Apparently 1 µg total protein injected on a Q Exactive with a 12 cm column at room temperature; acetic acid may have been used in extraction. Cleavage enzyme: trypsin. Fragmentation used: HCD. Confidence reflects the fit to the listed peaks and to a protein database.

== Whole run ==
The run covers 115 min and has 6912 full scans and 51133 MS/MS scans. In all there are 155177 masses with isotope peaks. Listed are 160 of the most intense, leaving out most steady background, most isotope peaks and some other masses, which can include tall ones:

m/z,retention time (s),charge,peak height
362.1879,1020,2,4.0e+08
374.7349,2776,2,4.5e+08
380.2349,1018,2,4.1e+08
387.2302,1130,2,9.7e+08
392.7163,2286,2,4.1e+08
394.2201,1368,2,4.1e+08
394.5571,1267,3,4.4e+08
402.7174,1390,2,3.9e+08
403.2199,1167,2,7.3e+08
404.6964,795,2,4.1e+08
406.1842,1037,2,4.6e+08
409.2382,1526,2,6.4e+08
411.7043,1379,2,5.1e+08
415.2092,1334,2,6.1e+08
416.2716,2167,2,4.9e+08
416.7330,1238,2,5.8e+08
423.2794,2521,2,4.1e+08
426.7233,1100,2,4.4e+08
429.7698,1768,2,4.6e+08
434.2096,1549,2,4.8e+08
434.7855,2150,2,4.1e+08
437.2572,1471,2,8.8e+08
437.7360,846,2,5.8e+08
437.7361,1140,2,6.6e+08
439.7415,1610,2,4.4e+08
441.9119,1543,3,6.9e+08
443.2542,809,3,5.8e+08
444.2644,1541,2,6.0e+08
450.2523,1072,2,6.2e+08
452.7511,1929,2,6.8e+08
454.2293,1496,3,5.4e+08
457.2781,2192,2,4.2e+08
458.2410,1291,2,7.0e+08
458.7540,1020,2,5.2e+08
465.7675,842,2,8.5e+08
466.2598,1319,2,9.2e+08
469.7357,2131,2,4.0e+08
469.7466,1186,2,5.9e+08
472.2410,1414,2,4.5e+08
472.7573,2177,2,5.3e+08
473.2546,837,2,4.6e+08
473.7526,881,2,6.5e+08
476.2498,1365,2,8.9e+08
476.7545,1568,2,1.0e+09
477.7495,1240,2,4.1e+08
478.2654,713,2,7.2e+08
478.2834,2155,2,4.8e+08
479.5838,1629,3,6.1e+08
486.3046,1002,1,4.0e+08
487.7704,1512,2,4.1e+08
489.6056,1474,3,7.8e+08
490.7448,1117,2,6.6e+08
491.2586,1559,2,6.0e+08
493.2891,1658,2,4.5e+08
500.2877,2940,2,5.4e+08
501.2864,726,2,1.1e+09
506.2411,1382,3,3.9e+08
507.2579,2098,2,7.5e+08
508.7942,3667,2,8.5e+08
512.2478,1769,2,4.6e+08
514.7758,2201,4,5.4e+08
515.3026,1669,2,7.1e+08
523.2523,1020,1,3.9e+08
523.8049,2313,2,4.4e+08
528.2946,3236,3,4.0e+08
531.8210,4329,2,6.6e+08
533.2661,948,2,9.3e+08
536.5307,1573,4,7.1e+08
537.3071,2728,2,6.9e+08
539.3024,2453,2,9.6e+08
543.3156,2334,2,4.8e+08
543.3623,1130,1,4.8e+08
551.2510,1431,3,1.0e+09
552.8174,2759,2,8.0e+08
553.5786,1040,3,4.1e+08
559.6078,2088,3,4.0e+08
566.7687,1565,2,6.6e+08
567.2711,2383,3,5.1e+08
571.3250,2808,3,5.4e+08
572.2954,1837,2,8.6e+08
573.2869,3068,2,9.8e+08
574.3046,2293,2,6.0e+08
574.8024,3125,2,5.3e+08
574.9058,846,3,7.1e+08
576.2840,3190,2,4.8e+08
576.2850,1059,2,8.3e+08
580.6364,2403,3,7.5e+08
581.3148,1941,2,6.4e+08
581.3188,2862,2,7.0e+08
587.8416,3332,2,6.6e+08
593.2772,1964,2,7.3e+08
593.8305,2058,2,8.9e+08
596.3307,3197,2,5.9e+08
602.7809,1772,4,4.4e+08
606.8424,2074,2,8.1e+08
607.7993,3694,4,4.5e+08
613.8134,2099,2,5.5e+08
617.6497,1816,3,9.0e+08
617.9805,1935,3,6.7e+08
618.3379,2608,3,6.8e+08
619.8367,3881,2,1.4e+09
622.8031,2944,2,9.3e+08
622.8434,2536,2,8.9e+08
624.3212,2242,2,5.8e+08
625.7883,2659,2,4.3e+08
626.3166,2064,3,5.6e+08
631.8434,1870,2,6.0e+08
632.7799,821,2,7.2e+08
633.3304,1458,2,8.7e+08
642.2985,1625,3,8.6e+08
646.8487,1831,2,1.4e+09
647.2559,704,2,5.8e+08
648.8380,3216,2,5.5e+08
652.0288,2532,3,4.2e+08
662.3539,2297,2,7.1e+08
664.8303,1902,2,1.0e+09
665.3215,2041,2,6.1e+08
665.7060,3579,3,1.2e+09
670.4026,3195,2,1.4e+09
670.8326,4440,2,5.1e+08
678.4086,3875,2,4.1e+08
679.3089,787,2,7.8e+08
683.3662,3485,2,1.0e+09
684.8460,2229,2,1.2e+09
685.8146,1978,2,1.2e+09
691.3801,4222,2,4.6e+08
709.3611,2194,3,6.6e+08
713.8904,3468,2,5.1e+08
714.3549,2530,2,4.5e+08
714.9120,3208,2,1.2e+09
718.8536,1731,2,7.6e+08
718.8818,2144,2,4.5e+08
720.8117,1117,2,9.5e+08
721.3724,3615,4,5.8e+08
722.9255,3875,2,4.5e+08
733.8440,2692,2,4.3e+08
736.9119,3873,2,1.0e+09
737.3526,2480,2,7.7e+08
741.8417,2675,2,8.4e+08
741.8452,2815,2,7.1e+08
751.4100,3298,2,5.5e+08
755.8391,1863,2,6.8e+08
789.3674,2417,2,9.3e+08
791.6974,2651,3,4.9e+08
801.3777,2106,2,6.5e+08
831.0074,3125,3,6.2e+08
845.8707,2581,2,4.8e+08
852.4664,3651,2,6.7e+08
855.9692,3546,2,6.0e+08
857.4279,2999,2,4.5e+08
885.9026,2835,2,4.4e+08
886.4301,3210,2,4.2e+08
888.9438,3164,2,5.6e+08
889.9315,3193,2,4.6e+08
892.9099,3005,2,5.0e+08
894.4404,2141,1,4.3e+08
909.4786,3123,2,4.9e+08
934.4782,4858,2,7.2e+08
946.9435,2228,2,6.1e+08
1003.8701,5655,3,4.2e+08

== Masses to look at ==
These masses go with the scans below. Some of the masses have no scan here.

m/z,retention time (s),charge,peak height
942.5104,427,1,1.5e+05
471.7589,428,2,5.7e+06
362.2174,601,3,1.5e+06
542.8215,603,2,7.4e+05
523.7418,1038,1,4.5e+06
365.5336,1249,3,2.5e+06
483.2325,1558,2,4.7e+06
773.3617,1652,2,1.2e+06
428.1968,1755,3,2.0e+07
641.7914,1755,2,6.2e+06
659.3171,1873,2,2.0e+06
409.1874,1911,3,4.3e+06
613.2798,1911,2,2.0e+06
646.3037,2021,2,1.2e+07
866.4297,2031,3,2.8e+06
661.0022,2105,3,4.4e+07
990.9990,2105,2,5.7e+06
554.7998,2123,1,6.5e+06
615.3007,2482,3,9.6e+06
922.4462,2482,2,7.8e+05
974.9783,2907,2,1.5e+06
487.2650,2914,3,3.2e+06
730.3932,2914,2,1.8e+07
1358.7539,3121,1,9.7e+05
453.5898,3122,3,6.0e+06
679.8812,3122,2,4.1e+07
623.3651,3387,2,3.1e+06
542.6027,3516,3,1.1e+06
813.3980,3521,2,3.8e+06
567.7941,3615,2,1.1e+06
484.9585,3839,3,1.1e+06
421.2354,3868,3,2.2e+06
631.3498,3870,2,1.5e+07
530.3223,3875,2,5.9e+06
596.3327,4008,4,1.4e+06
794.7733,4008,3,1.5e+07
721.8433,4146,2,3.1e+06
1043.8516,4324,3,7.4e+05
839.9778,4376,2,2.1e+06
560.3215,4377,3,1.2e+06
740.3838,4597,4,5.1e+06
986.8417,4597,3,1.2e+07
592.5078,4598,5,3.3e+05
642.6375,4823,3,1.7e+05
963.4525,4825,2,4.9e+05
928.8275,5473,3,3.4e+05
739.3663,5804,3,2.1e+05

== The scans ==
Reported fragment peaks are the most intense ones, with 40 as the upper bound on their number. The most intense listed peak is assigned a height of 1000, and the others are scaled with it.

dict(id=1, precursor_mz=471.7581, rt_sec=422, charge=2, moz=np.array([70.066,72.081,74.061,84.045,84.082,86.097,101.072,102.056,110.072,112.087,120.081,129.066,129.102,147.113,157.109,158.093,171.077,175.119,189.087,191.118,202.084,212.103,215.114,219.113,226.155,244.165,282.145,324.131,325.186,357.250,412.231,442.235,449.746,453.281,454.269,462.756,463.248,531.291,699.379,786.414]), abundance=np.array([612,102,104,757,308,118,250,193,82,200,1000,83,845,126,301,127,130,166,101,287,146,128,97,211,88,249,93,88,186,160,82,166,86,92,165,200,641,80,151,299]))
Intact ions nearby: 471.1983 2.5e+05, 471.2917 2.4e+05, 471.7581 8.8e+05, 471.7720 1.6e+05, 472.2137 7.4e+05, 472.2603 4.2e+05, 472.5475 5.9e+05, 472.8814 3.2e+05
Assigned peaks: [(175.119, "y1 +R"), (531.291, "y5"), (786.414, "y8 +PSA"), (412.231, "b4"), (157.109, "y1-H2O"), (158.093, "y1-NH3"), (215.114, "y2-NH3"), (462.756, "precursor-H2O++"), (463.248, "precursor-NH3++"), (70.066, "imm. P"), (74.061, "imm. T"), (112.087, "imm. R-NH3")]
Candidate sequences: {"RPSAPTTGR": 0.90}

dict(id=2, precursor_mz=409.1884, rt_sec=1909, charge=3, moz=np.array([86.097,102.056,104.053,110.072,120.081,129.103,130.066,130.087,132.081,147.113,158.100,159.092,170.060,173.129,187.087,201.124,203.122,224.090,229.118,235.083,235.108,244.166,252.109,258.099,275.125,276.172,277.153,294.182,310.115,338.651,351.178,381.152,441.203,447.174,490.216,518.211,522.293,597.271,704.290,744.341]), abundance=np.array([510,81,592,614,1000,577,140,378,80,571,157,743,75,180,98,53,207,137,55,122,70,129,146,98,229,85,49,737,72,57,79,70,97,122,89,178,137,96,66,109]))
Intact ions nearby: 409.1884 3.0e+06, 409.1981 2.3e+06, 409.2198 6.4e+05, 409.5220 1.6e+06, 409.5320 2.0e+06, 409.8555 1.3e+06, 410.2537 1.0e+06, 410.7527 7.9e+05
Assigned peaks: [(147.113, "y1 +K"), (294.182, "y2 +F"), (597.271, "y5 +CAE"), (744.341, "y6 +F"), (441.203, "y7++ +H"), (129.103, "y1-H2O"), (130.087, "y1-NH3"), (276.172, "y2-H2O"), (277.153, "y2-NH3"), (203.122, "a2"), (252.109, "internal NH"), (351.178, "internal VNH"), (102.056, "imm. E"), (104.053, "imm. M"), (110.072, "imm. H"), (120.081, "imm. F")]
Candidate sequences: {"MVNHFCAEFK": 0.99}

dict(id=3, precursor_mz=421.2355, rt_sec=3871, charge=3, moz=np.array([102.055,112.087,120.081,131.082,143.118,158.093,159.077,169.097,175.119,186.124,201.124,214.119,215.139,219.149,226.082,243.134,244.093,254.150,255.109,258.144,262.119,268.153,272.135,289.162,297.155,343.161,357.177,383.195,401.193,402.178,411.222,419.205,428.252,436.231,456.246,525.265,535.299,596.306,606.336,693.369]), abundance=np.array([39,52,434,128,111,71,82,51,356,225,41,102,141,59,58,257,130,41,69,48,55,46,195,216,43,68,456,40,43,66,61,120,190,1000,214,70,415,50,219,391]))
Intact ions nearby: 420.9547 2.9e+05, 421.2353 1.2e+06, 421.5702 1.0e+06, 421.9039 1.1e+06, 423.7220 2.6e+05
Assigned peaks: [(175.119, "y1 +R"), (289.162, "y2 +N"), (436.231, "y3 +F"), (535.299, "y4 +V"), (268.153, "y4++"), (606.336, "y5 +A"), (693.369, "y6 +S"), (243.134, "b2 +LE"), (357.177, "b3 +N"), (456.246, "b4 +V"), (158.093, "y1-NH3"), (272.135, "y2-NH3"), (419.205, "y3-NH3"), (215.139, "a2"), (428.252, "a4"), (131.082, "internal SA-CO"), (159.077, "internal SA"), (186.124, "internal NV-CO"), (201.124, "internal LS"), (214.119, "internal NV"), (226.082, "internal EN-H2O"), (244.093, "internal EN"), (258.144, "internal SAV"), (262.119, "internal FN"), (343.161, "internal ENV"), (102.055, "imm. E"), (112.087, "imm. R-NH3"), (120.081, "imm. F")]
Candidate sequences: {"LENVLSAVFNR": 0.99}

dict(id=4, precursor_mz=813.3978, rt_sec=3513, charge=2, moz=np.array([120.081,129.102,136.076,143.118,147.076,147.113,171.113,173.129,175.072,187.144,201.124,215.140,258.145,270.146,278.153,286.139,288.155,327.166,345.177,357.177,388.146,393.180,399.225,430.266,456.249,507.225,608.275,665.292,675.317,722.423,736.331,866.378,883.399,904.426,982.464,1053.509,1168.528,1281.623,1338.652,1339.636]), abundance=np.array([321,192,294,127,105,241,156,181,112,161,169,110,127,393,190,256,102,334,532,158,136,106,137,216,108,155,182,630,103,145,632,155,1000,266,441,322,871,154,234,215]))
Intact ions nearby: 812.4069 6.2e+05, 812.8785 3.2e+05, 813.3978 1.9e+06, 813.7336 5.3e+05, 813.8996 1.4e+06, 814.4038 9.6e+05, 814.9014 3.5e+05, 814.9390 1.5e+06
Assigned peaks: [(147.113, "y1 +K"), (278.153, "y2 +M"), (393.180, "y3 +D"), (507.225, "y4 +N"), (608.275, "y5 +T"), (665.292, "y6 +G"), (736.331, "y7 +A"), (883.399, "y8 +F"), (982.464, "y9 +V"), (1053.509, "y10 +A"), (1168.528, "y11 +D"), (1281.623, "y12 +I"), (1338.652, "y13 +G"), (175.072, "b2 +SS"), (288.155, "b3 +L"), (345.177, "b4 +G"), (129.102, "y1-H2O"), (866.378, "y8-NH3"), (270.146, "b3-H2O"), (327.166, "b4-H2O"), (147.076, "a2"), (143.118, "internal LG-CO"), (171.113, "internal LG"), (173.129, "internal SL-CO"), (201.124, "internal SL"), (258.145, "internal SLG"), (286.139, "internal GID"), (357.177, "internal GIDA"), (388.146, "internal GTND"), (399.225, "internal LGID"), (120.081, "imm. F")]
Candidate sequences: {"SSLGIDAVFAGTNDMK": 0.99}

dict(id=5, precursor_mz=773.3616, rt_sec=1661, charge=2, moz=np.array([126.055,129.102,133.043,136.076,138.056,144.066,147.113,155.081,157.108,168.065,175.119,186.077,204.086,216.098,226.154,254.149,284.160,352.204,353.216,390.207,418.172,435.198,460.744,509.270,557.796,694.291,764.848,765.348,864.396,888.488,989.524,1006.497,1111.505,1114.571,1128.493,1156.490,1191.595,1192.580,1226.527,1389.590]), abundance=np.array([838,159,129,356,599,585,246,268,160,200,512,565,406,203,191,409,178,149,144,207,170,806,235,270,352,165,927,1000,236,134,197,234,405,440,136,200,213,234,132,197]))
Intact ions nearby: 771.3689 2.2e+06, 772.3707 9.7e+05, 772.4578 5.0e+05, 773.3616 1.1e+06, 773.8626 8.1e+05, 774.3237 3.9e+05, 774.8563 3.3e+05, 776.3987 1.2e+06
Assigned peaks: [(175.119, "y1 +R"), (390.207, "y3 +NT"), (1111.505, "y9"), (1226.527, "y10 +D"), (1389.590, "y11 +Y"), (435.198, "b3 +RYD"), (694.291, "b5 +QM"), (864.396, "b7 +VA"), (1156.490, "b9 +YE"), (157.108, "y1-H2O"), (418.172, "b3-NH3"), (764.848, "precursor-NH3++"), (136.076, "imm. Y"), (765.348, "precursor-NH3++ iso1")]
Candidate sequences: {"RYDQMVAYENTR": 0.99}

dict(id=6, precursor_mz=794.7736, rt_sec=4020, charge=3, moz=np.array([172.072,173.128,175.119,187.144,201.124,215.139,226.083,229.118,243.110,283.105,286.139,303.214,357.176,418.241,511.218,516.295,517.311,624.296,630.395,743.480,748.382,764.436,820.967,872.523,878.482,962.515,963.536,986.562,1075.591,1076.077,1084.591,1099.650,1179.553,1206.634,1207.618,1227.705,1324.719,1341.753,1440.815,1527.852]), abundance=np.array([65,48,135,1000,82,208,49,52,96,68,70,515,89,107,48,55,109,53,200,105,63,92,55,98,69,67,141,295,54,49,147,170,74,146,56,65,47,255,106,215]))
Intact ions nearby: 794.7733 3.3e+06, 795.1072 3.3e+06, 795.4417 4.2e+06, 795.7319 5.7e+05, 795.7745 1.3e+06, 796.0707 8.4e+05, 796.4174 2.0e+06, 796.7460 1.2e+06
Assigned peaks: [(175.119, "y1 +R"), (303.214, "y2 +K"), (418.241, "y3 +D"), (517.311, "y4 +V"), (630.395, "y5 +I"), (743.480, "y6 +I"), (872.523, "y7 +E"), (986.562, "y8 +N"), (1099.650, "y9 +L"), (1227.705, "y10 +Q"), (1341.753, "y11 +N"), (1440.815, "y12 +V"), (1527.852, "y13 +S"), (764.436, "y13++"), (820.967, "y14++ +I"), (878.482, "y15++ +D"), (963.536, "y17++ +GL"), (1084.591, "y20++ +GNA"), (215.139, "b2 +TI"), (1324.719, "y11-NH3"), (1075.591, "y20-H2O++"), (1076.077, "y20-NH3++"), (187.144, "a2"), (172.072, "internal GN"), (173.128, "internal IS-CO"), (201.124, "internal IS"), (229.118, "internal LD"), (243.110, "internal NQ"), (286.139, "internal GLD"), (357.176, "internal LNE")]
Candidate sequences: {"TIGNAGLDISVNQLNEIIVDKR": 0.99}

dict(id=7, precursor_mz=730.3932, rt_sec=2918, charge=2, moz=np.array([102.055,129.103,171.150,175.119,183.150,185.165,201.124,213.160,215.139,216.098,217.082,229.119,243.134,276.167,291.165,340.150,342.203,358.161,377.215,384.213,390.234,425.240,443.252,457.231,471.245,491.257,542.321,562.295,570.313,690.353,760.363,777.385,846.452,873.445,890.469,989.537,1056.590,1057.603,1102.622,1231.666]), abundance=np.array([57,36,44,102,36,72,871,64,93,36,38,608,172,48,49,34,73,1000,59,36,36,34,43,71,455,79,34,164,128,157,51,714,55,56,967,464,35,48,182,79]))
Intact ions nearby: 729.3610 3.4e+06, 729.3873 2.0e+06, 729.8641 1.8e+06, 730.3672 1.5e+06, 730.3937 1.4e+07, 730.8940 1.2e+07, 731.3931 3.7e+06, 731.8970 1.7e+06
Assigned peaks: [(175.119, "y1 +R"), (276.167, "y2 +T"), (377.215, "y3 +T"), (491.257, "y4 +N"), (562.295, "y5 +A"), (690.353, "y6 +Q"), (777.385, "y7 +S"), (890.469, "y8 +I"), (989.537, "y9 +V"), (1102.622, "y10 +L"), (1231.666, "y11 +E"), (229.119, "b2 +DI"), (358.161, "b3 +E"), (471.245, "b4 +L"), (570.313, "b5 +V"), (760.363, "y7-NH3"), (873.445, "y8-NH3"), (340.150, "b3-H2O"), (201.124, "a2"), (443.252, "a4"), (542.321, "a5"), (185.165, "internal LV-CO"), (213.160, "internal LV"), (215.139, "internal IE-CO"), (216.098, "internal SQ"), (243.134, "internal IE"), (342.203, "internal ELV"), (102.055, "imm. E")]
Candidate sequences: {"DIELVISQANTTR": 0.99}
Likely co-fragmented peptide: GDNDPIDVIEVGSK (2+), giving y3 291.165, y4 390.234, y8 846.452, y10 1056.590

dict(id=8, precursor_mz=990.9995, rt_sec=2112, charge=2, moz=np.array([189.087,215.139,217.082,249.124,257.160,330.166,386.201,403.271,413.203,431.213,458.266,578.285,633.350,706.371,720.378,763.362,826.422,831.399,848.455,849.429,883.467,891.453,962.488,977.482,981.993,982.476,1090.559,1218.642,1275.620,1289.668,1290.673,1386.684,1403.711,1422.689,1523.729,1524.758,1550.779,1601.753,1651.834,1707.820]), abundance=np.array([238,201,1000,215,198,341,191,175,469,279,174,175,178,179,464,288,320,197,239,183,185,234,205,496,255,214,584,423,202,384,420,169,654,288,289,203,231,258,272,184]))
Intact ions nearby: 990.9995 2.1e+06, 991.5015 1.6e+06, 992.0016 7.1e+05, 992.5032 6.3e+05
Assigned peaks: [(403.271, "y3 +QKK"), (633.350, "y5 +TE"), (720.378, "y6 +S"), (848.455, "y7 +Q"), (977.482, "y8 +E"), (1090.559, "y9 +L"), (1218.642, "y10 +Q"), (1289.668, "y11 +A"), (1403.711, "y12 +N"), (1550.779, "y13 +F"), (1651.834, "y14 +T"), (826.422, "y14++"), (217.082, "b2 +SE"), (330.166, "b3 +I"), (431.213, "b4 +T"), (578.285, "b5 +F"), (763.362, "b7 +NA"), (1386.684, "y12-NH3"), (413.203, "b4-H2O"), (189.087, "a2"), (981.993, "precursor-H2O++"), (982.476, "precursor-NH3++"), (215.139, "internal IT"), (249.124, "internal TF"), (257.160, "internal QK"), (386.201, "internal EQK"), (1290.673, "y11 iso1")]
Candidate sequences: {"SEITFNAQLEQSTEQKK": 0.99}

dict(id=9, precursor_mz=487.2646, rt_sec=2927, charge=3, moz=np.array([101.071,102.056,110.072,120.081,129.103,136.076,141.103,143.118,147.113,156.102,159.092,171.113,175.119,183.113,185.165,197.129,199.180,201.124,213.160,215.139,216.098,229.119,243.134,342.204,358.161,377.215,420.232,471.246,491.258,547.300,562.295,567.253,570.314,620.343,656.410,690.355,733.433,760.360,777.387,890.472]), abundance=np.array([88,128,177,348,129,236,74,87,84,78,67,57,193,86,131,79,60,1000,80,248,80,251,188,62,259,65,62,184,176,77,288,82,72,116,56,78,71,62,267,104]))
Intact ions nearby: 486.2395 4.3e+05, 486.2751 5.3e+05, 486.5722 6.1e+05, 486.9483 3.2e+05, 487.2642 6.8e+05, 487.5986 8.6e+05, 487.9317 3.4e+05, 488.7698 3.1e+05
The same neutral mass as scan 7, at another charge and at about the same time. Recurring here: scan 7's b5, y1, y3, y4, y5, y6, y7 and y8.
Assigned peaks: [(175.119, "y1 +R"), (377.215, "y3 +TT"), (491.258, "y4 +N"), (562.295, "y5 +A"), (690.355, "y6 +Q"), (777.387, "y7 +S"), (890.472, "y8 +I"), (229.119, "b2 +DI"), (358.161, "b3 +E"), (471.246, "b4 +L"), (570.314, "b5 +V"), (760.360, "y7-NH3"), (201.124, "a2"), (185.165, "internal LV-CO"), (213.160, "internal LV"), (215.139, "internal IE-CO"), (216.098, "internal SQ"), (243.134, "internal IE"), (342.204, "internal ELV"), (101.071, "imm. Q"), (102.056, "imm. E")]
Candidate sequences: {"DIELVISQANTTR": 0.99}

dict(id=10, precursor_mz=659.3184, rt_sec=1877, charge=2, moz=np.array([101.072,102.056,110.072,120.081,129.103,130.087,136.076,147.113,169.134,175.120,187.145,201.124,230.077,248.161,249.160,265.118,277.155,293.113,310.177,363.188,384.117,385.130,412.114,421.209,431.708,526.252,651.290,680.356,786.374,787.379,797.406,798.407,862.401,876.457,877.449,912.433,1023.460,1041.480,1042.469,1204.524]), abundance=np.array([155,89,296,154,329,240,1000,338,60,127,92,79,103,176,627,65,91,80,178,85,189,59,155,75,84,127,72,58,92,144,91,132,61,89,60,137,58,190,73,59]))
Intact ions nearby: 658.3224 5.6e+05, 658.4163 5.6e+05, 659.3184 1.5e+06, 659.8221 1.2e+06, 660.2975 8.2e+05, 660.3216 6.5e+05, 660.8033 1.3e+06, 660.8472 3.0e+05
Assigned peaks: [(147.113, "y1 +K"), (248.161, "y2 +T"), (363.188, "y3 +D"), (526.252, "y4 +Y"), (797.406, "y7 +GTI"), (912.433, "y8 +D"), (1041.480, "y9 +E"), (277.155, "b2 +LY"), (129.103, "y1-H2O"), (130.087, "y1-NH3"), (1023.460, "y9-H2O"), (249.160, "a2"), (265.118, "internal YE-CO"), (293.113, "internal YE"), (102.056, "imm. E"), (136.076, "imm. Y")]
Candidate sequences: {"LYEDGTIYDTK": 0.99}

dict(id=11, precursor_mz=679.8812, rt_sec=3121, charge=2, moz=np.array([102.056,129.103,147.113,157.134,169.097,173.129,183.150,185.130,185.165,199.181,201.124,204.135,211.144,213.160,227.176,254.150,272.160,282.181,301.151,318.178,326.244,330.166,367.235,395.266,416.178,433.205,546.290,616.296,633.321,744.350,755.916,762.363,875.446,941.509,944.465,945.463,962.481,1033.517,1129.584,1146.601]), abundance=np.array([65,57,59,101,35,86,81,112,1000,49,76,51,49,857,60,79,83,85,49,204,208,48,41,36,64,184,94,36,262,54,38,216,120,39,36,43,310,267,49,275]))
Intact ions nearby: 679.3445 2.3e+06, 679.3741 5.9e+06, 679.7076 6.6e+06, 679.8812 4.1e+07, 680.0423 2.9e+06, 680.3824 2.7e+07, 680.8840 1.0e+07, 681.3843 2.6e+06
Assigned peaks: [(147.113, "y1 +K"), (204.135, "y2 +G"), (318.178, "y3 +N"), (433.205, "y4 +D"), (546.290, "y5 +L"), (633.321, "y6 +S"), (762.363, "y7 +E"), (875.446, "y8 +L"), (962.481, "y9 +S"), (1033.517, "y10 +A"), (1146.601, "y11 +L"), (213.160, "b2 +VI"), (326.244, "b3 +L"), (129.103, "y1-H2O"), (301.151, "y3-NH3"), (416.178, "y4-NH3"), (616.296, "y6-NH3"), (744.350, "y7-H2O"), (944.465, "y9-H2O"), (945.463, "y9-NH3"), (1129.584, "y11-NH3"), (185.165, "a2"), (157.134, "internal LA-CO"), (173.129, "internal SL-CO"), (185.130, "internal LA"), (199.181, "internal IL-CO"), (201.124, "internal SL"), (227.176, "internal IL"), (254.150, "internal LAS-H2O"), (272.160, "internal LAS"), (330.166, "internal SLE"), (102.056, "imm. E")]
Candidate sequences: {"VILASLESLDNGK": 0.99}

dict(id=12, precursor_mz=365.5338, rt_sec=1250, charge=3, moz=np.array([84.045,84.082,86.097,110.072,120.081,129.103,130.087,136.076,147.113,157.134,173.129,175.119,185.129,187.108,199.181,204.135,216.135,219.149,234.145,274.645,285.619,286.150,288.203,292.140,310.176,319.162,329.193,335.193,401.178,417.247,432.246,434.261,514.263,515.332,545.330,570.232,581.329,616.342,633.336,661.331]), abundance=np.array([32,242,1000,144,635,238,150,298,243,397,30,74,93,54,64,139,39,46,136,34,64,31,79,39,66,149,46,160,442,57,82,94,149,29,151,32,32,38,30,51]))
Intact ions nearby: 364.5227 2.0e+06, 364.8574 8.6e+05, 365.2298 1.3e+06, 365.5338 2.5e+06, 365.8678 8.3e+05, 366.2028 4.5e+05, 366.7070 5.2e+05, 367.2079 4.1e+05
Assigned peaks: [(147.113, "y1 +K"), (234.145, "y2 +S"), (335.193, "y3 +T"), (434.261, "y4 +V"), (581.329, "y5 +F"), (286.150, "b2 +RE"), (401.178, "b3 +D"), (514.263, "b4 +I"), (661.331, "b5 +F"), (129.103, "y1-H2O"), (130.087, "y1-NH3"), (216.135, "y2-H2O"), (633.336, "a5"), (84.045, "imm. E-H2O"), (84.082, "imm. K-NH3"), (86.097, "imm. L/I"), (120.081, "imm. F")]
Candidate sequences: {"REDIFVTSK": 0.99}

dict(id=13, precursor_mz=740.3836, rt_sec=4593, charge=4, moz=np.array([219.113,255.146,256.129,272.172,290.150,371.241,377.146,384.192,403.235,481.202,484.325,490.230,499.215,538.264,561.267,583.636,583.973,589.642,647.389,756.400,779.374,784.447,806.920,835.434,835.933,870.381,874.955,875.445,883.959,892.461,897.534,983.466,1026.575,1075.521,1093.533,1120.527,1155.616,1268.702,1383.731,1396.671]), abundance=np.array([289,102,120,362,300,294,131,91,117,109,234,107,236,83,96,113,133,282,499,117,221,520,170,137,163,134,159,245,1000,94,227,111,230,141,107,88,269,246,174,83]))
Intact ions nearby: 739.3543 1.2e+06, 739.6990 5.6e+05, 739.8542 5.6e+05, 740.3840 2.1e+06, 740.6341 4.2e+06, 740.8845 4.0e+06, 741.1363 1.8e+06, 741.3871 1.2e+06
Assigned peaks: [(272.172, "y2 +PR"), (371.241, "y3 +V"), (484.325, "y4 +I"), (647.389, "y5 +Y"), (784.447, "y6 +H"), (897.534, "y7 +I"), (1026.575, "y8 +E"), (1155.616, "y9 +E"), (1268.702, "y10 +L"), (1383.731, "y11 +D"), (756.400, "y13++ +GA"), (806.920, "y14++ +T"), (835.434, "y15++ +G"), (883.959, "y16++ +P"), (589.642, "y16+++"), (219.113, "b2 +FA"), (290.150, "b3 +A"), (403.235, "b4 +L"), (779.374, "b7 +FND"), (892.461, "b8 +I"), (1093.533, "b10 +NS"), (255.146, "y2-NH3"), (874.955, "y16-H2O++"), (1075.521, "b10-H2O"), (256.129, "internal PGT"), (377.146, "internal FND"), (490.230, "internal LFND"), (499.215, "internal PGTGAD"), (835.933, "y15++ iso1")]
Candidate sequences: {"FAALFNDINSVPGTGADLEEIHYIVPR": 0.99}

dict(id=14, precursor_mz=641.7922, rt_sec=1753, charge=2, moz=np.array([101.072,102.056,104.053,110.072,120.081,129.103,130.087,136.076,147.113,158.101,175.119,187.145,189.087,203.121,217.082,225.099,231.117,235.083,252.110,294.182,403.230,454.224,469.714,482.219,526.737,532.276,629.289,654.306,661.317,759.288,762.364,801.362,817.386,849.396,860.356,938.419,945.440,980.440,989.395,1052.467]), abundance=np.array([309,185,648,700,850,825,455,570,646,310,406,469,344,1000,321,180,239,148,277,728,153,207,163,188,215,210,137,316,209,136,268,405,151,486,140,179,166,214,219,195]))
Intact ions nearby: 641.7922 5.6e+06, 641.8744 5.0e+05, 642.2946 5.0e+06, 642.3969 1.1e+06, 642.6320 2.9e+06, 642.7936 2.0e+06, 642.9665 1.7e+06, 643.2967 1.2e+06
Against scan 2, the neutral mass is about 57.03 Da heavier. Recurring here: that scan's y1 and y2. Shifted by that mass, divided by the ion's charge: scan 2's y6 to 801.362, y7++ to 469.714.
Assigned peaks: [(147.113, "y1 +K"), (294.182, "y2 +F"), (801.362, "y6"), (938.419, "y7 +H"), (469.714, "y7++"), (1052.467, "y8 +N"), (526.737, "y8++"), (231.117, "b2 +MV"), (482.219, "b4 +NH"), (629.289, "b5 +F"), (860.356, "b7 +C[+57.0215]A"), (989.395, "b8 +E"), (129.103, "y1-H2O"), (130.087, "y1-NH3"), (203.121, "a2"), (454.224, "a4"), (252.110, "internal NH"), (102.056, "imm. E"), (104.053, "imm. M"), (110.072, "imm. H"), (120.081, "imm. F")]
Candidate sequences: {"MVNHFC[+57.0215]AEFK": 0.99}
Likely co-fragmented peptide: TISHSQYQMSTEEIDR (3+), giving y1 175.119, y3 403.230, y4 532.276, y5 661.317, y6 762.364, b7 817.386, y7 849.396, b8 945.440, y8 980.440

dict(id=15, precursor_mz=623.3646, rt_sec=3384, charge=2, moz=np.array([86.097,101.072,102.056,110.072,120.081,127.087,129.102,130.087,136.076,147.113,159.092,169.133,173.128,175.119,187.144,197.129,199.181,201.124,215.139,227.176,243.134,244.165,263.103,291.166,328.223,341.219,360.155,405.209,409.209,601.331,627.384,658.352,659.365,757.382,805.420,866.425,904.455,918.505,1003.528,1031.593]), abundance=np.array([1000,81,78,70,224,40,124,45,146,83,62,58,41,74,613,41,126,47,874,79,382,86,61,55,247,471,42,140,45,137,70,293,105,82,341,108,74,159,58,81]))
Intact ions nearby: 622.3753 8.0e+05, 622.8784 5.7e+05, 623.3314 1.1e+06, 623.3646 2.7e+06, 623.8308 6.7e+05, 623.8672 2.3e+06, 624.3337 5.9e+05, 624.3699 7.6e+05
Assigned peaks: [(147.113, "y1 +K"), (291.166, "y3 +SG"), (405.209, "y4 +N"), (601.331, "y6 +PV"), (658.352, "y7 +G"), (805.420, "y8 +F"), (918.505, "y9 +L"), (1031.593, "y10 +L"), (215.139, "b2 +TL"), (328.223, "b3 +L"), (129.102, "y1-H2O"), (130.087, "y1-NH3"), (197.129, "b2-H2O"), (627.384, "b6-H2O"), (187.144, "a2"), (199.181, "internal LL-CO"), (227.176, "internal LL"), (86.097, "imm. L/I"), (120.081, "imm. F")]
Candidate sequences: {"TLLLFGPVNSGK": 0.99}

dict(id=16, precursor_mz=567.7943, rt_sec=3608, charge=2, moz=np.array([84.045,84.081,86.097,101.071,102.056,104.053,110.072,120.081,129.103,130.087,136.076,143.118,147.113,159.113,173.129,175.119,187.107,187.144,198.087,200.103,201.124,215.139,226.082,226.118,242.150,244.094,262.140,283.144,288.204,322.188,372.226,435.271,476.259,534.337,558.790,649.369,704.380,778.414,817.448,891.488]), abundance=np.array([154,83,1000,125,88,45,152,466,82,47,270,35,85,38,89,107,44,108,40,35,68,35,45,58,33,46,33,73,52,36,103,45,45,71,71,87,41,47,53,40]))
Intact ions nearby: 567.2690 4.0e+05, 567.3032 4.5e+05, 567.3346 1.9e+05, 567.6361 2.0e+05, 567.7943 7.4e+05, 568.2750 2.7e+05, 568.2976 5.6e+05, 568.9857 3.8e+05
Assigned peaks: [(175.119, "y1 +R"), (322.188, "y2 +F"), (435.271, "y3 +L"), (534.337, "y4 +V"), (649.369, "y5 +D"), (778.414, "y6 +E"), (891.488, "y7 +L"), (244.094, "b2 +QD"), (226.082, "b2-H2O"), (101.071, "a1"), (558.790, "precursor-H2O++"), (84.045, "imm. E-H2O"), (86.097, "imm. L/I"), (102.056, "imm. E"), (120.081, "imm. F")]
Candidate sequences: {"QDLEDVLFR": 0.99}

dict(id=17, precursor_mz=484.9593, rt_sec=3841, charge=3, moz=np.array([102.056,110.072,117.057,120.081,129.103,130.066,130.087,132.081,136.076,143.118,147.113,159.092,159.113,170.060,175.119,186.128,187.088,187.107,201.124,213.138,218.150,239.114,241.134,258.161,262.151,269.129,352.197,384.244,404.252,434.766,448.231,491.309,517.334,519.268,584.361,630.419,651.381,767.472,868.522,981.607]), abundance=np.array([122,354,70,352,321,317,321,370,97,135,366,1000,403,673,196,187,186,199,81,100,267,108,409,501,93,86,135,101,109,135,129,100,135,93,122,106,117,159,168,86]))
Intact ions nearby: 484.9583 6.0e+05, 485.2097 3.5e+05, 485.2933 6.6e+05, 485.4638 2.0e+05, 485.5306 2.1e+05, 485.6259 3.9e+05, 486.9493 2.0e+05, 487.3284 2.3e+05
Assigned peaks: [(147.113, "y1 +K"), (218.150, "y2 +A"), (159.113, "y3++ +V"), (404.252, "y4 +S"), (517.334, "y5 +I"), (630.419, "y6 +L"), (767.472, "y7 +H"), (384.244, "y7++"), (868.522, "y8 +T"), (434.766, "y8++"), (981.607, "y9 +L"), (491.309, "y9++"), (584.361, "y11++ +SV"), (129.103, "y1-H2O"), (130.087, "y1-NH3"), (201.124, "y2-NH3"), (258.161, "a2"), (187.107, "internal VS"), (239.114, "internal TH"), (352.197, "internal LTH"), (110.072, "imm. H"), (159.092, "imm. W")]
Candidate sequences: {"WVSVLTHLISVAK": 0.99}

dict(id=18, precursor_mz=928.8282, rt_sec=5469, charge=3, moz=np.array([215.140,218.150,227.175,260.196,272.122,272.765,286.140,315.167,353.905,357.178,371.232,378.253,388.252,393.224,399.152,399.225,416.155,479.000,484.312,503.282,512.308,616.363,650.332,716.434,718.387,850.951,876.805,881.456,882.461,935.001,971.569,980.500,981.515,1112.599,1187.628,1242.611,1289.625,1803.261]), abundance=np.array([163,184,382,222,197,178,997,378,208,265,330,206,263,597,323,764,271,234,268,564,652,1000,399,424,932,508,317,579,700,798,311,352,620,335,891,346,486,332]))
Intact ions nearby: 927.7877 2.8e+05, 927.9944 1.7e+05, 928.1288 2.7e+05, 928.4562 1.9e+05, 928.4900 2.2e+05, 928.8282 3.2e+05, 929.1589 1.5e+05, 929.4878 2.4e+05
Assigned peaks: [(260.196, "y2 +LK"), (388.252, "y3 +Q"), (503.282, "y4 +D"), (616.363, "y5 +L"), (1187.628, "y10"), (286.140, "b3 +GDI"), (399.225, "b4 +I"), (512.308, "b5 +L"), (371.232, "y3-NH3"), (484.312, "a5"), (272.122, "internal DGV"), (315.167, "internal NLS"), (357.178, "internal LDQ"), (416.155, "internal WDN")]
Candidate sequences: {"GDIILLATDGVWDNLSEQQVLDQLK as its M+1 isotope": 0.90}

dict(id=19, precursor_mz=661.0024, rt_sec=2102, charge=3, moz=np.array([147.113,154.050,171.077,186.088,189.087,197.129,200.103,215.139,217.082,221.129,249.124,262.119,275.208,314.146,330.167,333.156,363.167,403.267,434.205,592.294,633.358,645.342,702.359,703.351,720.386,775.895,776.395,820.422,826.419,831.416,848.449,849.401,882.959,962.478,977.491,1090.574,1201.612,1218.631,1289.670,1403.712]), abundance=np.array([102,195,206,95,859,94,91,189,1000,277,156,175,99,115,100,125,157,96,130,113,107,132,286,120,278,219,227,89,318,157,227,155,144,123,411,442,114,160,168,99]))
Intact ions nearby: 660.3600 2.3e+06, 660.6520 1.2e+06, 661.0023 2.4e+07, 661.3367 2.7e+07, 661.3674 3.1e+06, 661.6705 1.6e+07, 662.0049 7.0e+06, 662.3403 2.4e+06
The same neutral mass as scan 8, at another charge and at about the same time. Recurring here: that scan's y6, y7, y8, y9, y10, y11, y12 and y14++.
Assigned peaks: [(147.113, "y1 +K"), (275.208, "y2 +K"), (403.267, "y3 +Q"), (633.358, "y5 +TE"), (720.386, "y6 +S"), (848.449, "y7 +Q"), (977.491, "y8 +E"), (1090.574, "y9 +L"), (1218.631, "y10 +Q"), (1289.670, "y11 +A"), (645.342, "y11++"), (1403.712, "y12 +N"), (702.359, "y12++"), (775.895, "y13++ +F"), (826.419, "y14++ +T"), (882.959, "y15++ +I"), (217.082, "b2 +SE"), (330.167, "b3 +I"), (831.416, "y7-NH3"), (1201.612, "y10-NH3"), (189.087, "a2"), (186.088, "internal NA"), (197.129, "internal IT-H2O"), (200.103, "internal AQ"), (215.139, "internal IT"), (221.129, "internal TF-CO"), (249.124, "internal TF"), (262.119, "internal FN"), (314.146, "internal NAQ"), (333.156, "internal FNA"), (363.167, "internal TFN"), (434.205, "internal TFNA"), (776.395, "y13++ iso1")]
Candidate sequences: {"SEITFNAQLEQSTEQKK": 0.99}

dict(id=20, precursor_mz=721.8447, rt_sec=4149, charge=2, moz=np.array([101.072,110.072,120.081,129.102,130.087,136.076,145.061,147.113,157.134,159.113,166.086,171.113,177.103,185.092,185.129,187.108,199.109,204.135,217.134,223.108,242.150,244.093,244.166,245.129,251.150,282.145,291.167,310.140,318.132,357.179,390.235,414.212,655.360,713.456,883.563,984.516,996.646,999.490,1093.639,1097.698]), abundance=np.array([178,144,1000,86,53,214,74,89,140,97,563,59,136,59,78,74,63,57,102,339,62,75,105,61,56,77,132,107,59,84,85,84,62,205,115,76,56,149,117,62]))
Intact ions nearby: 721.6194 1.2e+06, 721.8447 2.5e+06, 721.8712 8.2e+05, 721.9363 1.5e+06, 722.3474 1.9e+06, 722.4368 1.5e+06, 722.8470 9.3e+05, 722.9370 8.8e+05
Assigned peaks: [(166.086, "y1 +F"), (223.108, "y2 +G"), (310.140, "y3 +S"), (185.129, "b2 +AL"), (157.134, "a2"), (145.061, "internal SG"), (171.113, "internal GL"), (242.150, "internal LQ"), (244.093, "internal QD"), (318.132, "internal TTD"), (357.179, "internal LQD"), (101.072, "imm. Q"), (120.081, "imm. F")]
Candidate sequences: {"ALQDGLTTDFASGF": 0.55}

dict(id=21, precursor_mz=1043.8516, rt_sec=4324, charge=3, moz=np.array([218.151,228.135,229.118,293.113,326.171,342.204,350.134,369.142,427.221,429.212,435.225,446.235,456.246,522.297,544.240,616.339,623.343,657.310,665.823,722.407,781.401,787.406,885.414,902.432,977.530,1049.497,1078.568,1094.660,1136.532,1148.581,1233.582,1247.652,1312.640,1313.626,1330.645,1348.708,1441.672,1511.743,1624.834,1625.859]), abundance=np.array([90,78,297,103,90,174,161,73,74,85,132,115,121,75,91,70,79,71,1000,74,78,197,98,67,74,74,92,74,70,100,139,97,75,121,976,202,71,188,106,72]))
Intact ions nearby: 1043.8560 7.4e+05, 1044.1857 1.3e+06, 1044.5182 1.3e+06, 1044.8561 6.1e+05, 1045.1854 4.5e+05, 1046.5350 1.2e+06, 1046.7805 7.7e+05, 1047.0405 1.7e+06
Assigned peaks: [(218.151, "y2 +AK"), (446.235, "y4 +NN"), (616.339, "y6 +GI"), (787.406, "y8 +GN"), (902.432, "y9 +D"), (1049.497, "y10 +F"), (1136.532, "y11 +S"), (1233.582, "y12 +P"), (1330.645, "y13 +P"), (665.823, "y13++"), (229.118, "b2 +DI"), (342.204, "b3 +L"), (456.246, "b4 +N"), (781.401, "b7 +PVE"), (429.212, "y4-NH3"), (885.414, "y9-NH3"), (1312.640, "y13-H2O"), (1313.626, "y13-NH3"), (657.310, "y13-NH3++"), (1441.672, "y14-H2O"), (977.530, "b9-H2O"), (1078.568, "b10-H2O"), (228.135, "internal LN"), (326.171, "internal PVE"), (350.134, "internal SFD"), (427.221, "internal PVET"), (544.240, "internal PPSFD")]
Candidate sequences: {"DILNPVETLTVSETSAEPPSFDGNGINNAK": 0.90}

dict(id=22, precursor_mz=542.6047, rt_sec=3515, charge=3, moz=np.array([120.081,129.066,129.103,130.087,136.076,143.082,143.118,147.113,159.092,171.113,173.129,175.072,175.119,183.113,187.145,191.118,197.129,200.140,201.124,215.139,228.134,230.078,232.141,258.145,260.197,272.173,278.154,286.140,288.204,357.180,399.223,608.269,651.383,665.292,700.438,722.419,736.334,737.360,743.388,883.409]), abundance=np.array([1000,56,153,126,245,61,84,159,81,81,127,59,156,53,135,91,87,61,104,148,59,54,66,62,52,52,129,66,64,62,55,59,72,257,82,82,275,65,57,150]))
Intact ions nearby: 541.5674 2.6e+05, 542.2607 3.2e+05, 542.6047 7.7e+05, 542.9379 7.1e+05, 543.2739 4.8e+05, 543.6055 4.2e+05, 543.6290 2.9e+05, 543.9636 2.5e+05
Same neutral mass as scan 4, in a different charge state and at about the same time. Recurring here: scan 4's b2, y1, y2, y5, y6, y7 and y8.
Assigned peaks: [(147.113, "y1 +K"), (278.154, "y2 +M"), (608.269, "y5 +TND"), (665.292, "y6 +G"), (736.334, "y7 +A"), (883.409, "y8 +F"), (175.072, "b2 +SS"), (743.388, "b8"), (129.103, "y1-H2O"), (130.087, "y1-NH3"), (129.066, "internal AG"), (143.118, "internal LG-CO"), (171.113, "internal LG"), (173.129, "internal SL-CO"), (183.113, "internal SL-H2O"), (201.124, "internal SL"), (230.078, "internal ND"), (258.145, "internal SLG"), (286.140, "internal GID"), (357.180, "internal GIDA"), (399.223, "internal LGID"), (120.081, "imm. F")]
Candidate sequences: {"SSLGIDAVFAGTNDMK": 0.90}

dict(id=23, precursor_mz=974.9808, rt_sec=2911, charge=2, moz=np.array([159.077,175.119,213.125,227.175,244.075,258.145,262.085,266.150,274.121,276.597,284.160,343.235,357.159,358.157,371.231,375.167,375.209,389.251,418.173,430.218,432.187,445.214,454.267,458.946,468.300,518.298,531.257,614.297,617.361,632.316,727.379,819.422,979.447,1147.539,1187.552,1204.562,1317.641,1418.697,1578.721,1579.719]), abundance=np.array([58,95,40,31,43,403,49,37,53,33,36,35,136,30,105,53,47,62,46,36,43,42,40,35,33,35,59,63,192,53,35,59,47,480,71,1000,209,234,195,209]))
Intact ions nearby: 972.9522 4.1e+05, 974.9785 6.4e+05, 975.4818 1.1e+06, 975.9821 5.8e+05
Assigned peaks: [(175.119, "y1 +R"), (389.251, "y3 +TL"), (518.298, "y4 +E"), (617.361, "y5 +V"), (819.422, "y7 +SD"), (979.447, "y8 +C[+57.0215]"), (1147.539, "y10 +PA"), (1204.562, "y11 +G"), (1317.641, "y12 +I"), (1418.697, "y13 +T"), (1578.721, "y14 +C[+57.0215]"), (159.077, "b2 +TG"), (258.145, "b3 +V"), (371.231, "b4 +I"), (531.257, "b5 +C[+57.0215]"), (632.316, "b6 +T"), (1187.552, "y11-NH3"), (614.297, "b6-H2O"), (727.379, "b7-H2O"), (343.235, "a4"), (244.075, "internal C[+57.0215]T-H2O"), (262.085, "internal C[+57.0215]T"), (274.121, "internal IC[+57.0215]"), (357.159, "internal IC[+57.0215]T-H2O"), (375.167, "internal IC[+57.0215]T"), (432.187, "internal C[+57.0215]TIG"), (1579.719, "y14 iso1")]
Candidate sequences: {"TGVIC[+57.0215]TIGPAC[+57.0215]SDVETLR": 0.99}

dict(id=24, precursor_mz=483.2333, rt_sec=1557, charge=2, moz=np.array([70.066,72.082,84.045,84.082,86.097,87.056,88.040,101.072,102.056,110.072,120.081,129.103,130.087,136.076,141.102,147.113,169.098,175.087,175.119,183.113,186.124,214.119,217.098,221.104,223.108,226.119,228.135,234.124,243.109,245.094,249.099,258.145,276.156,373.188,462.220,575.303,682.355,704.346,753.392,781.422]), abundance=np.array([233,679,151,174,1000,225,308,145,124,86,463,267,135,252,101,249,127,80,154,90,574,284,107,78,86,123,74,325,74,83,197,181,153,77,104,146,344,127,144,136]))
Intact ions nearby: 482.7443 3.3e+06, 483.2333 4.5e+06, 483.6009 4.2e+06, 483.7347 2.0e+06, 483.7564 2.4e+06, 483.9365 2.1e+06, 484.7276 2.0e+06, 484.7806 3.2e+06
Assigned peaks: [(147.113, "y1 +K"), (276.156, "y2 +E"), (462.220, "y4 +AD"), (575.303, "y5 +L"), (704.346, "y6 +E"), (129.103, "y1-H2O"), (130.087, "y1-NH3"), (258.145, "y2-H2O"), (245.094, "b2-NH3"), (87.056, "a1"), (234.124, "a2"), (84.045, "imm. E-H2O"), (84.082, "imm. K-NH3"), (86.097, "imm. L/I"), (88.040, "imm. D"), (102.056, "imm. E"), (120.081, "imm. F")]
Candidate sequences: {"NFELADEK": 0.99}

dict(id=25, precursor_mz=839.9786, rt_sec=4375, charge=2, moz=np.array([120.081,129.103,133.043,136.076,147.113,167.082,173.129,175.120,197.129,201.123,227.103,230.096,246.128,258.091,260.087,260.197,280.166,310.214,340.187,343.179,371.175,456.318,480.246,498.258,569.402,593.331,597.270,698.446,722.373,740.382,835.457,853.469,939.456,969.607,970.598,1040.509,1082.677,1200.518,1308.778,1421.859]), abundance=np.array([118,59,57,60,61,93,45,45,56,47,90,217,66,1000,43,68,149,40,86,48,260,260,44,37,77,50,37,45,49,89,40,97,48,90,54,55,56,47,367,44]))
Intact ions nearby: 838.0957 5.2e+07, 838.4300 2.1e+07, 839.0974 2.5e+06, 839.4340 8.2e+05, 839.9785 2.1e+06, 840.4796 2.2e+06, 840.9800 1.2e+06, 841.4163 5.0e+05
Assigned peaks: [(147.113, "y1 +K"), (260.197, "y2 +I"), (456.318, "y4 +PV"), (569.402, "y5 +L"), (698.446, "y6 +E"), (969.607, "y9 +GTI"), (1082.677, "y10 +L"), (1308.778, "y12 +PE"), (1421.859, "y13 +I"), (258.091, "b2 +PC[+57.0215]"), (371.175, "b3 +I"), (597.270, "b5 +PE"), (129.103, "y1-H2O"), (230.096, "a2"), (343.179, "a3"), (197.129, "internal PV"), (227.103, "internal PE"), (310.214, "internal LPV"), (340.187, "internal IPE"), (498.258, "internal PELGT"), (133.043, "imm. C(cam)")]
Candidate sequences: {"PC[+57.0215]IPELGTIELPVIK": 0.99}

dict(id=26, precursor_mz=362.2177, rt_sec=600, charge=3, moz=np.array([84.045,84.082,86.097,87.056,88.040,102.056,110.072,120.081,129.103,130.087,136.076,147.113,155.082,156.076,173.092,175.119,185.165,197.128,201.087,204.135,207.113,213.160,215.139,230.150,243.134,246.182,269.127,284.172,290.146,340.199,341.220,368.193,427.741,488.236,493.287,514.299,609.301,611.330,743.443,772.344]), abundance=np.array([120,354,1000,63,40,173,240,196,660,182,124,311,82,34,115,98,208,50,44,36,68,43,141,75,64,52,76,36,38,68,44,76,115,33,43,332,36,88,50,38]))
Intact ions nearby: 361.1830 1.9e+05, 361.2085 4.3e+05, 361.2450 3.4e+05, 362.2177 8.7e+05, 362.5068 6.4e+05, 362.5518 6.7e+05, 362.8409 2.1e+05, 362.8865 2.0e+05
Assigned peaks: [(147.113, "y1 +K"), (246.182, "y2 +V"), (514.299, "y5 +PGN"), (743.443, "y7 +TK"), (493.287, "y9++ +LE"), (213.160, "b2 +VL"), (129.103, "y1-H2O"), (130.087, "y1-NH3"), (427.741, "y8-H2O++"), (185.165, "a2"), (155.082, "internal PG"), (215.139, "internal LE-CO"), (230.150, "internal TK"), (243.134, "internal LE"), (269.127, "internal PGN"), (368.193, "internal PGNV"), (84.045, "imm. E-H2O"), (84.082, "imm. K-NH3"), (86.097, "imm. L/I"), (87.056, "imm. N"), (102.056, "imm. E")]
Candidate sequences: {"VLETKPGNVK": 0.99}

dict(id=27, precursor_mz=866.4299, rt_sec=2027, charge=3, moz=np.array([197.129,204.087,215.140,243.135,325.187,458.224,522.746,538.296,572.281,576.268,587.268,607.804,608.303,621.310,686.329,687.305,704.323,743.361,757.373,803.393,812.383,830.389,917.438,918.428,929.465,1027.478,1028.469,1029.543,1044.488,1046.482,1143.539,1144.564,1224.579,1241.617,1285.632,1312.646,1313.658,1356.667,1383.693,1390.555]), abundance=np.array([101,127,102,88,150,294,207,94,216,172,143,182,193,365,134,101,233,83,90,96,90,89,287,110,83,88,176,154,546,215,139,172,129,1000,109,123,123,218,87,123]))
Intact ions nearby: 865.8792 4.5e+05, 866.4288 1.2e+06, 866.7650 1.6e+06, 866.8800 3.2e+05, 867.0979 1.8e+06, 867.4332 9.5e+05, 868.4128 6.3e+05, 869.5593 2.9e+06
Assigned peaks: [(576.268, "y5"), (704.323, "y6 +Q"), (803.393, "y7 +V"), (917.438, "y8 +N"), (1144.564, "y10 +VQ"), (1241.617, "y11 +P"), (621.310, "y11++"), (1312.646, "y12 +A"), (1383.693, "y13 +A"), (458.224, "b4"), (743.361, "b7 +PST"), (830.389, "b8 +S"), (929.465, "b9 +V"), (1044.488, "b10 +D"), (522.746, "b10++"), (1143.539, "b11 +V"), (572.281, "b11++"), (607.804, "b12++ +A"), (1285.632, "b13 +A"), (1356.667, "b14 +A"), (687.305, "y6-NH3"), (1028.469, "y9-NH3"), (1224.579, "y11-NH3"), (812.383, "b8-H2O"), (197.129, "internal PV"), (325.187, "internal PVQ"), (538.296, "internal PVQNV"), (587.268, "internal PSTSVD"), (608.303, "b12++ iso1"), (1313.658, "y12 iso1")]
Candidate sequences: {"KEEAPSTSVDVAAAPVQNVQNDAEK": 0.99}

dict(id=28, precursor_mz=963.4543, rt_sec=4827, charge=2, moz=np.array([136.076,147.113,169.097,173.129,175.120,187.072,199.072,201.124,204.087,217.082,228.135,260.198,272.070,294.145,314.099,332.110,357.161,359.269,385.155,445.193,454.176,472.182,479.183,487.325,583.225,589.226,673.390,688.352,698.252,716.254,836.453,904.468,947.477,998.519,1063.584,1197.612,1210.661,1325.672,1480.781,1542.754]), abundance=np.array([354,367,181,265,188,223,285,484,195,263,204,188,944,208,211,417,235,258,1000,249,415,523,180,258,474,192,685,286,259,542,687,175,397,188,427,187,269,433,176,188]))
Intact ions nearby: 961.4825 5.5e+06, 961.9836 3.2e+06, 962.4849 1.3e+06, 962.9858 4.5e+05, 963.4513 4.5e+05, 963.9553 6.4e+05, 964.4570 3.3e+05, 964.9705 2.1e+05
Assigned peaks: [(147.113, "y1 +K"), (260.198, "y2 +L"), (359.269, "y3 +V"), (487.325, "y4 +Q"), (673.390, "y6 +GE"), (836.453, "y7 +Y"), (1063.584, "y9 +VQ"), (1325.672, "y11 +DF"), (272.070, "b2 +[-17.0265]-QC[+57.0215]"), (385.155, "b3 +L"), (472.182, "b4 +S"), (716.254, "b6 +ED"), (947.477, "y8-NH3"), (454.176, "b4-H2O"), (698.252, "b6-H2O"), (357.161, "a3"), (173.129, "internal LS-CO"), (187.072, "internal GE"), (199.072, "internal SE-H2O"), (201.124, "internal LS"), (217.082, "internal SE"), (228.135, "internal VQ"), (314.099, "internal SED-H2O"), (332.110, "internal SED"), (445.193, "internal LSED"), (136.076, "imm. Y")]
Candidate sequences: {"[-17.0265]-QC[+57.0215]LSEDFVQYGEQVLK": 0.99}

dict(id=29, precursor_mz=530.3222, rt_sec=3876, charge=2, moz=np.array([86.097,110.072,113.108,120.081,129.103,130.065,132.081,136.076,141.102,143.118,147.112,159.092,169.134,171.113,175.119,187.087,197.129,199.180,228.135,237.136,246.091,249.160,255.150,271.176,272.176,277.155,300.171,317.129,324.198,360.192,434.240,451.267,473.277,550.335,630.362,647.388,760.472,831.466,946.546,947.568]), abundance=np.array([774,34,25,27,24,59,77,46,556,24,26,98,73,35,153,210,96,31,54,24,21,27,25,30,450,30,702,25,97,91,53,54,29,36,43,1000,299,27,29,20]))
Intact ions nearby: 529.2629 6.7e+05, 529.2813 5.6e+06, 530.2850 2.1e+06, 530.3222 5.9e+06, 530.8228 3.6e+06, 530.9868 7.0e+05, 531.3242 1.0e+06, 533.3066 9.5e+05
Assigned peaks: [(175.119, "y1 +R"), (451.267, "y3 +YL"), (550.335, "y4 +V"), (647.388, "y5 +P"), (324.198, "y5++"), (760.472, "y6 +I"), (946.546, "y7 +W"), (300.171, "b2 +LW"), (271.176, "y2-NH3"), (434.240, "y3-NH3"), (630.362, "y5-NH3"), (272.176, "a2"), (169.134, "internal PV-CO"), (197.129, "internal PV"), (249.160, "internal YL-CO"), (277.155, "internal YL"), (360.192, "internal PVY"), (473.277, "internal IPVY"), (86.097, "imm. L/I"), (136.076, "imm. Y"), (159.092, "imm. W")]
Candidate sequences: {"LWIPVYLR": 0.99}

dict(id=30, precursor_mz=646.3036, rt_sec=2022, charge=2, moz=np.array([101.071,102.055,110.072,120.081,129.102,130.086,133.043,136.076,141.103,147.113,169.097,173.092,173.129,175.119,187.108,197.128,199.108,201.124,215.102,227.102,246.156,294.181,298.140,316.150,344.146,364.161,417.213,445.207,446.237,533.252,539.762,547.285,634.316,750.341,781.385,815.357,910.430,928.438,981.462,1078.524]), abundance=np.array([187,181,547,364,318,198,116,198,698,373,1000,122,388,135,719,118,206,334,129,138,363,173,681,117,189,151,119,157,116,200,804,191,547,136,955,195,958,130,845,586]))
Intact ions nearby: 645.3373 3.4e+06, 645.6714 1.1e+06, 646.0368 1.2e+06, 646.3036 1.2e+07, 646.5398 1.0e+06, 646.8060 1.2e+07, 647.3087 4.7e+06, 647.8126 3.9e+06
Assigned peaks: [(147.113, "y1 +K"), (294.181, "y2 +F"), (815.357, "y6"), (928.438, "y7 +I"), (533.252, "y8++ +H"), (227.102, "b2 +PE"), (364.161, "b3 +H"), (129.102, "y1-H2O"), (130.086, "y1-NH3"), (910.430, "y7-H2O"), (199.108, "a2"), (102.055, "imm. E"), (110.072, "imm. H"), (120.081, "imm. F"), (136.076, "imm. Y")]
Candidate sequences: {"PEHINDEYFK": 0.99}

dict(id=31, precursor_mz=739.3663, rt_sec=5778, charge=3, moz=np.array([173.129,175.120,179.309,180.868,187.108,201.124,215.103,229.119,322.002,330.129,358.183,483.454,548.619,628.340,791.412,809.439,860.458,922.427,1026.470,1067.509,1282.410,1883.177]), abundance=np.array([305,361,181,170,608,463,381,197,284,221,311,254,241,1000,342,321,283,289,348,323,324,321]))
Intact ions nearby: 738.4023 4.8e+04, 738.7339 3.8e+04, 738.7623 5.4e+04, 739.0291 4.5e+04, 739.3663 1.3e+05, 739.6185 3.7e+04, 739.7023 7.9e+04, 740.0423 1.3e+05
Assigned peaks: -
Candidate sequences: none found

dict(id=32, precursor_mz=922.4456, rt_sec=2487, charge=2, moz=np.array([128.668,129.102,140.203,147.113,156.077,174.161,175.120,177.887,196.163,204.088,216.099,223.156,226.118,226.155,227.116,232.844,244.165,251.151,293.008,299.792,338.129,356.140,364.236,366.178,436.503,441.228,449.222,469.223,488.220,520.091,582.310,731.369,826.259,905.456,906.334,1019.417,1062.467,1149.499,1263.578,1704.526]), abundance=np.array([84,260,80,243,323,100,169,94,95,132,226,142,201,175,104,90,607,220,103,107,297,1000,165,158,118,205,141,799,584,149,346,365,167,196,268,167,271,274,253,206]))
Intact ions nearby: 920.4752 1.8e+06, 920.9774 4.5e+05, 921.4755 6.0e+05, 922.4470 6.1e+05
Assigned peaks: [(147.113, "y1 +K"), (244.165, "y2 +P"), (731.369, "y6"), (1062.467, "y9 +GNC[+57.0215]"), (1149.499, "y10 +S"), (356.140, "b3 +MSH"), (469.223, "b4 +L"), (582.310, "b5 +I"), (129.102, "y1-H2O"), (226.155, "y2-H2O"), (338.129, "b3-H2O"), (441.228, "a4"), (223.156, "internal HL-CO"), (226.118, "internal PQ"), (251.151, "internal HL"), (364.236, "internal HLI")]
Candidate sequences: {"MSHLILSGNC[+57.0215]PQFDPK": 0.99}

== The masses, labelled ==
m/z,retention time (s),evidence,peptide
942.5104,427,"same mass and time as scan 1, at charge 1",RPSAPTTGR
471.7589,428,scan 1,RPSAPTTGR
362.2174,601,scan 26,VLETKPGNVK
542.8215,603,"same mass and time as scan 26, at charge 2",VLETKPGNVK
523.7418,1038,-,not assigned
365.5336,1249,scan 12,REDIFVTSK
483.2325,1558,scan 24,NFELADEK
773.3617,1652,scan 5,RYDQMVAYENTR
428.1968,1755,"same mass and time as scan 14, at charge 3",MVNHFC[+57.0215]AEFK
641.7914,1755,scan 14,MVNHFC[+57.0215]AEFK
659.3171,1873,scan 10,LYEDGTIYDTK
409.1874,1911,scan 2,MVNHFCAEFK
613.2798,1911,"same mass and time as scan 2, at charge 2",MVNHFCAEFK
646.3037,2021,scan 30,PEHINDEYFK
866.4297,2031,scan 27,KEEAPSTSVDVAAAPVQNVQNDAEK
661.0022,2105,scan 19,SEITFNAQLEQSTEQKK
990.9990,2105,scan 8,SEITFNAQLEQSTEQKK
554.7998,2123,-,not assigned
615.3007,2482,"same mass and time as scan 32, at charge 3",MSHLILSGNC[+57.0215]PQFDPK
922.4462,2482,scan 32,MSHLILSGNC[+57.0215]PQFDPK
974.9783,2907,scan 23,TGVIC[+57.0215]TIGPAC[+57.0215]SDVETLR
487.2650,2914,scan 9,DIELVISQANTTR
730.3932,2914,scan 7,DIELVISQANTTR
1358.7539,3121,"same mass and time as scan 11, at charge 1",VILASLESLDNGK
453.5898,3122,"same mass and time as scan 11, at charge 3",VILASLESLDNGK
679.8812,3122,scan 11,VILASLESLDNGK
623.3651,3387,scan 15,TLLLFGPVNSGK
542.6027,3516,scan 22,SSLGIDAVFAGTNDMK
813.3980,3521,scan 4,SSLGIDAVFAGTNDMK
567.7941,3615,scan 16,QDLEDVLFR
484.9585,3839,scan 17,WVSVLTHLISVAK
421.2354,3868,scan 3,LENVLSAVFNR
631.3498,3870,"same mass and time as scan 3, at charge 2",LENVLSAVFNR
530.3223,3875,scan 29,LWIPVYLR
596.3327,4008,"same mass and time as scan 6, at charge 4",TIGNAGLDISVNQLNEIIVDKR
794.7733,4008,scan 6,TIGNAGLDISVNQLNEIIVDKR
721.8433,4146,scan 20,ALQDGLTTDFASGF (uncertain)
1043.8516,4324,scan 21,DILNPVETLTVSETSAEPPSFDGNGINNAK
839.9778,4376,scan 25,PC[+57.0215]IPELGTIELPVIK
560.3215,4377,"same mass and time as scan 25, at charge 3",PC[+57.0215]IPELGTIELPVIK
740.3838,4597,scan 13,FAALFNDINSVPGTGADLEEIHYIVPR
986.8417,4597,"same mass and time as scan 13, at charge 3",FAALFNDINSVPGTGADLEEIHYIVPR
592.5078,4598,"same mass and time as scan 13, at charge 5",FAALFNDINSVPGTGADLEEIHYIVPR
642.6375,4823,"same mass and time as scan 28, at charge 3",[-17.0265]-QC[+57.0215]LSEDFVQYGEQVLK
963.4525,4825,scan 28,[-17.0265]-QC[+57.0215]LSEDFVQYGEQVLK
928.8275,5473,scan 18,GDIILLATDGVWDNLSEQQVLDQLK as its M+1 isotope
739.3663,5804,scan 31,not assigned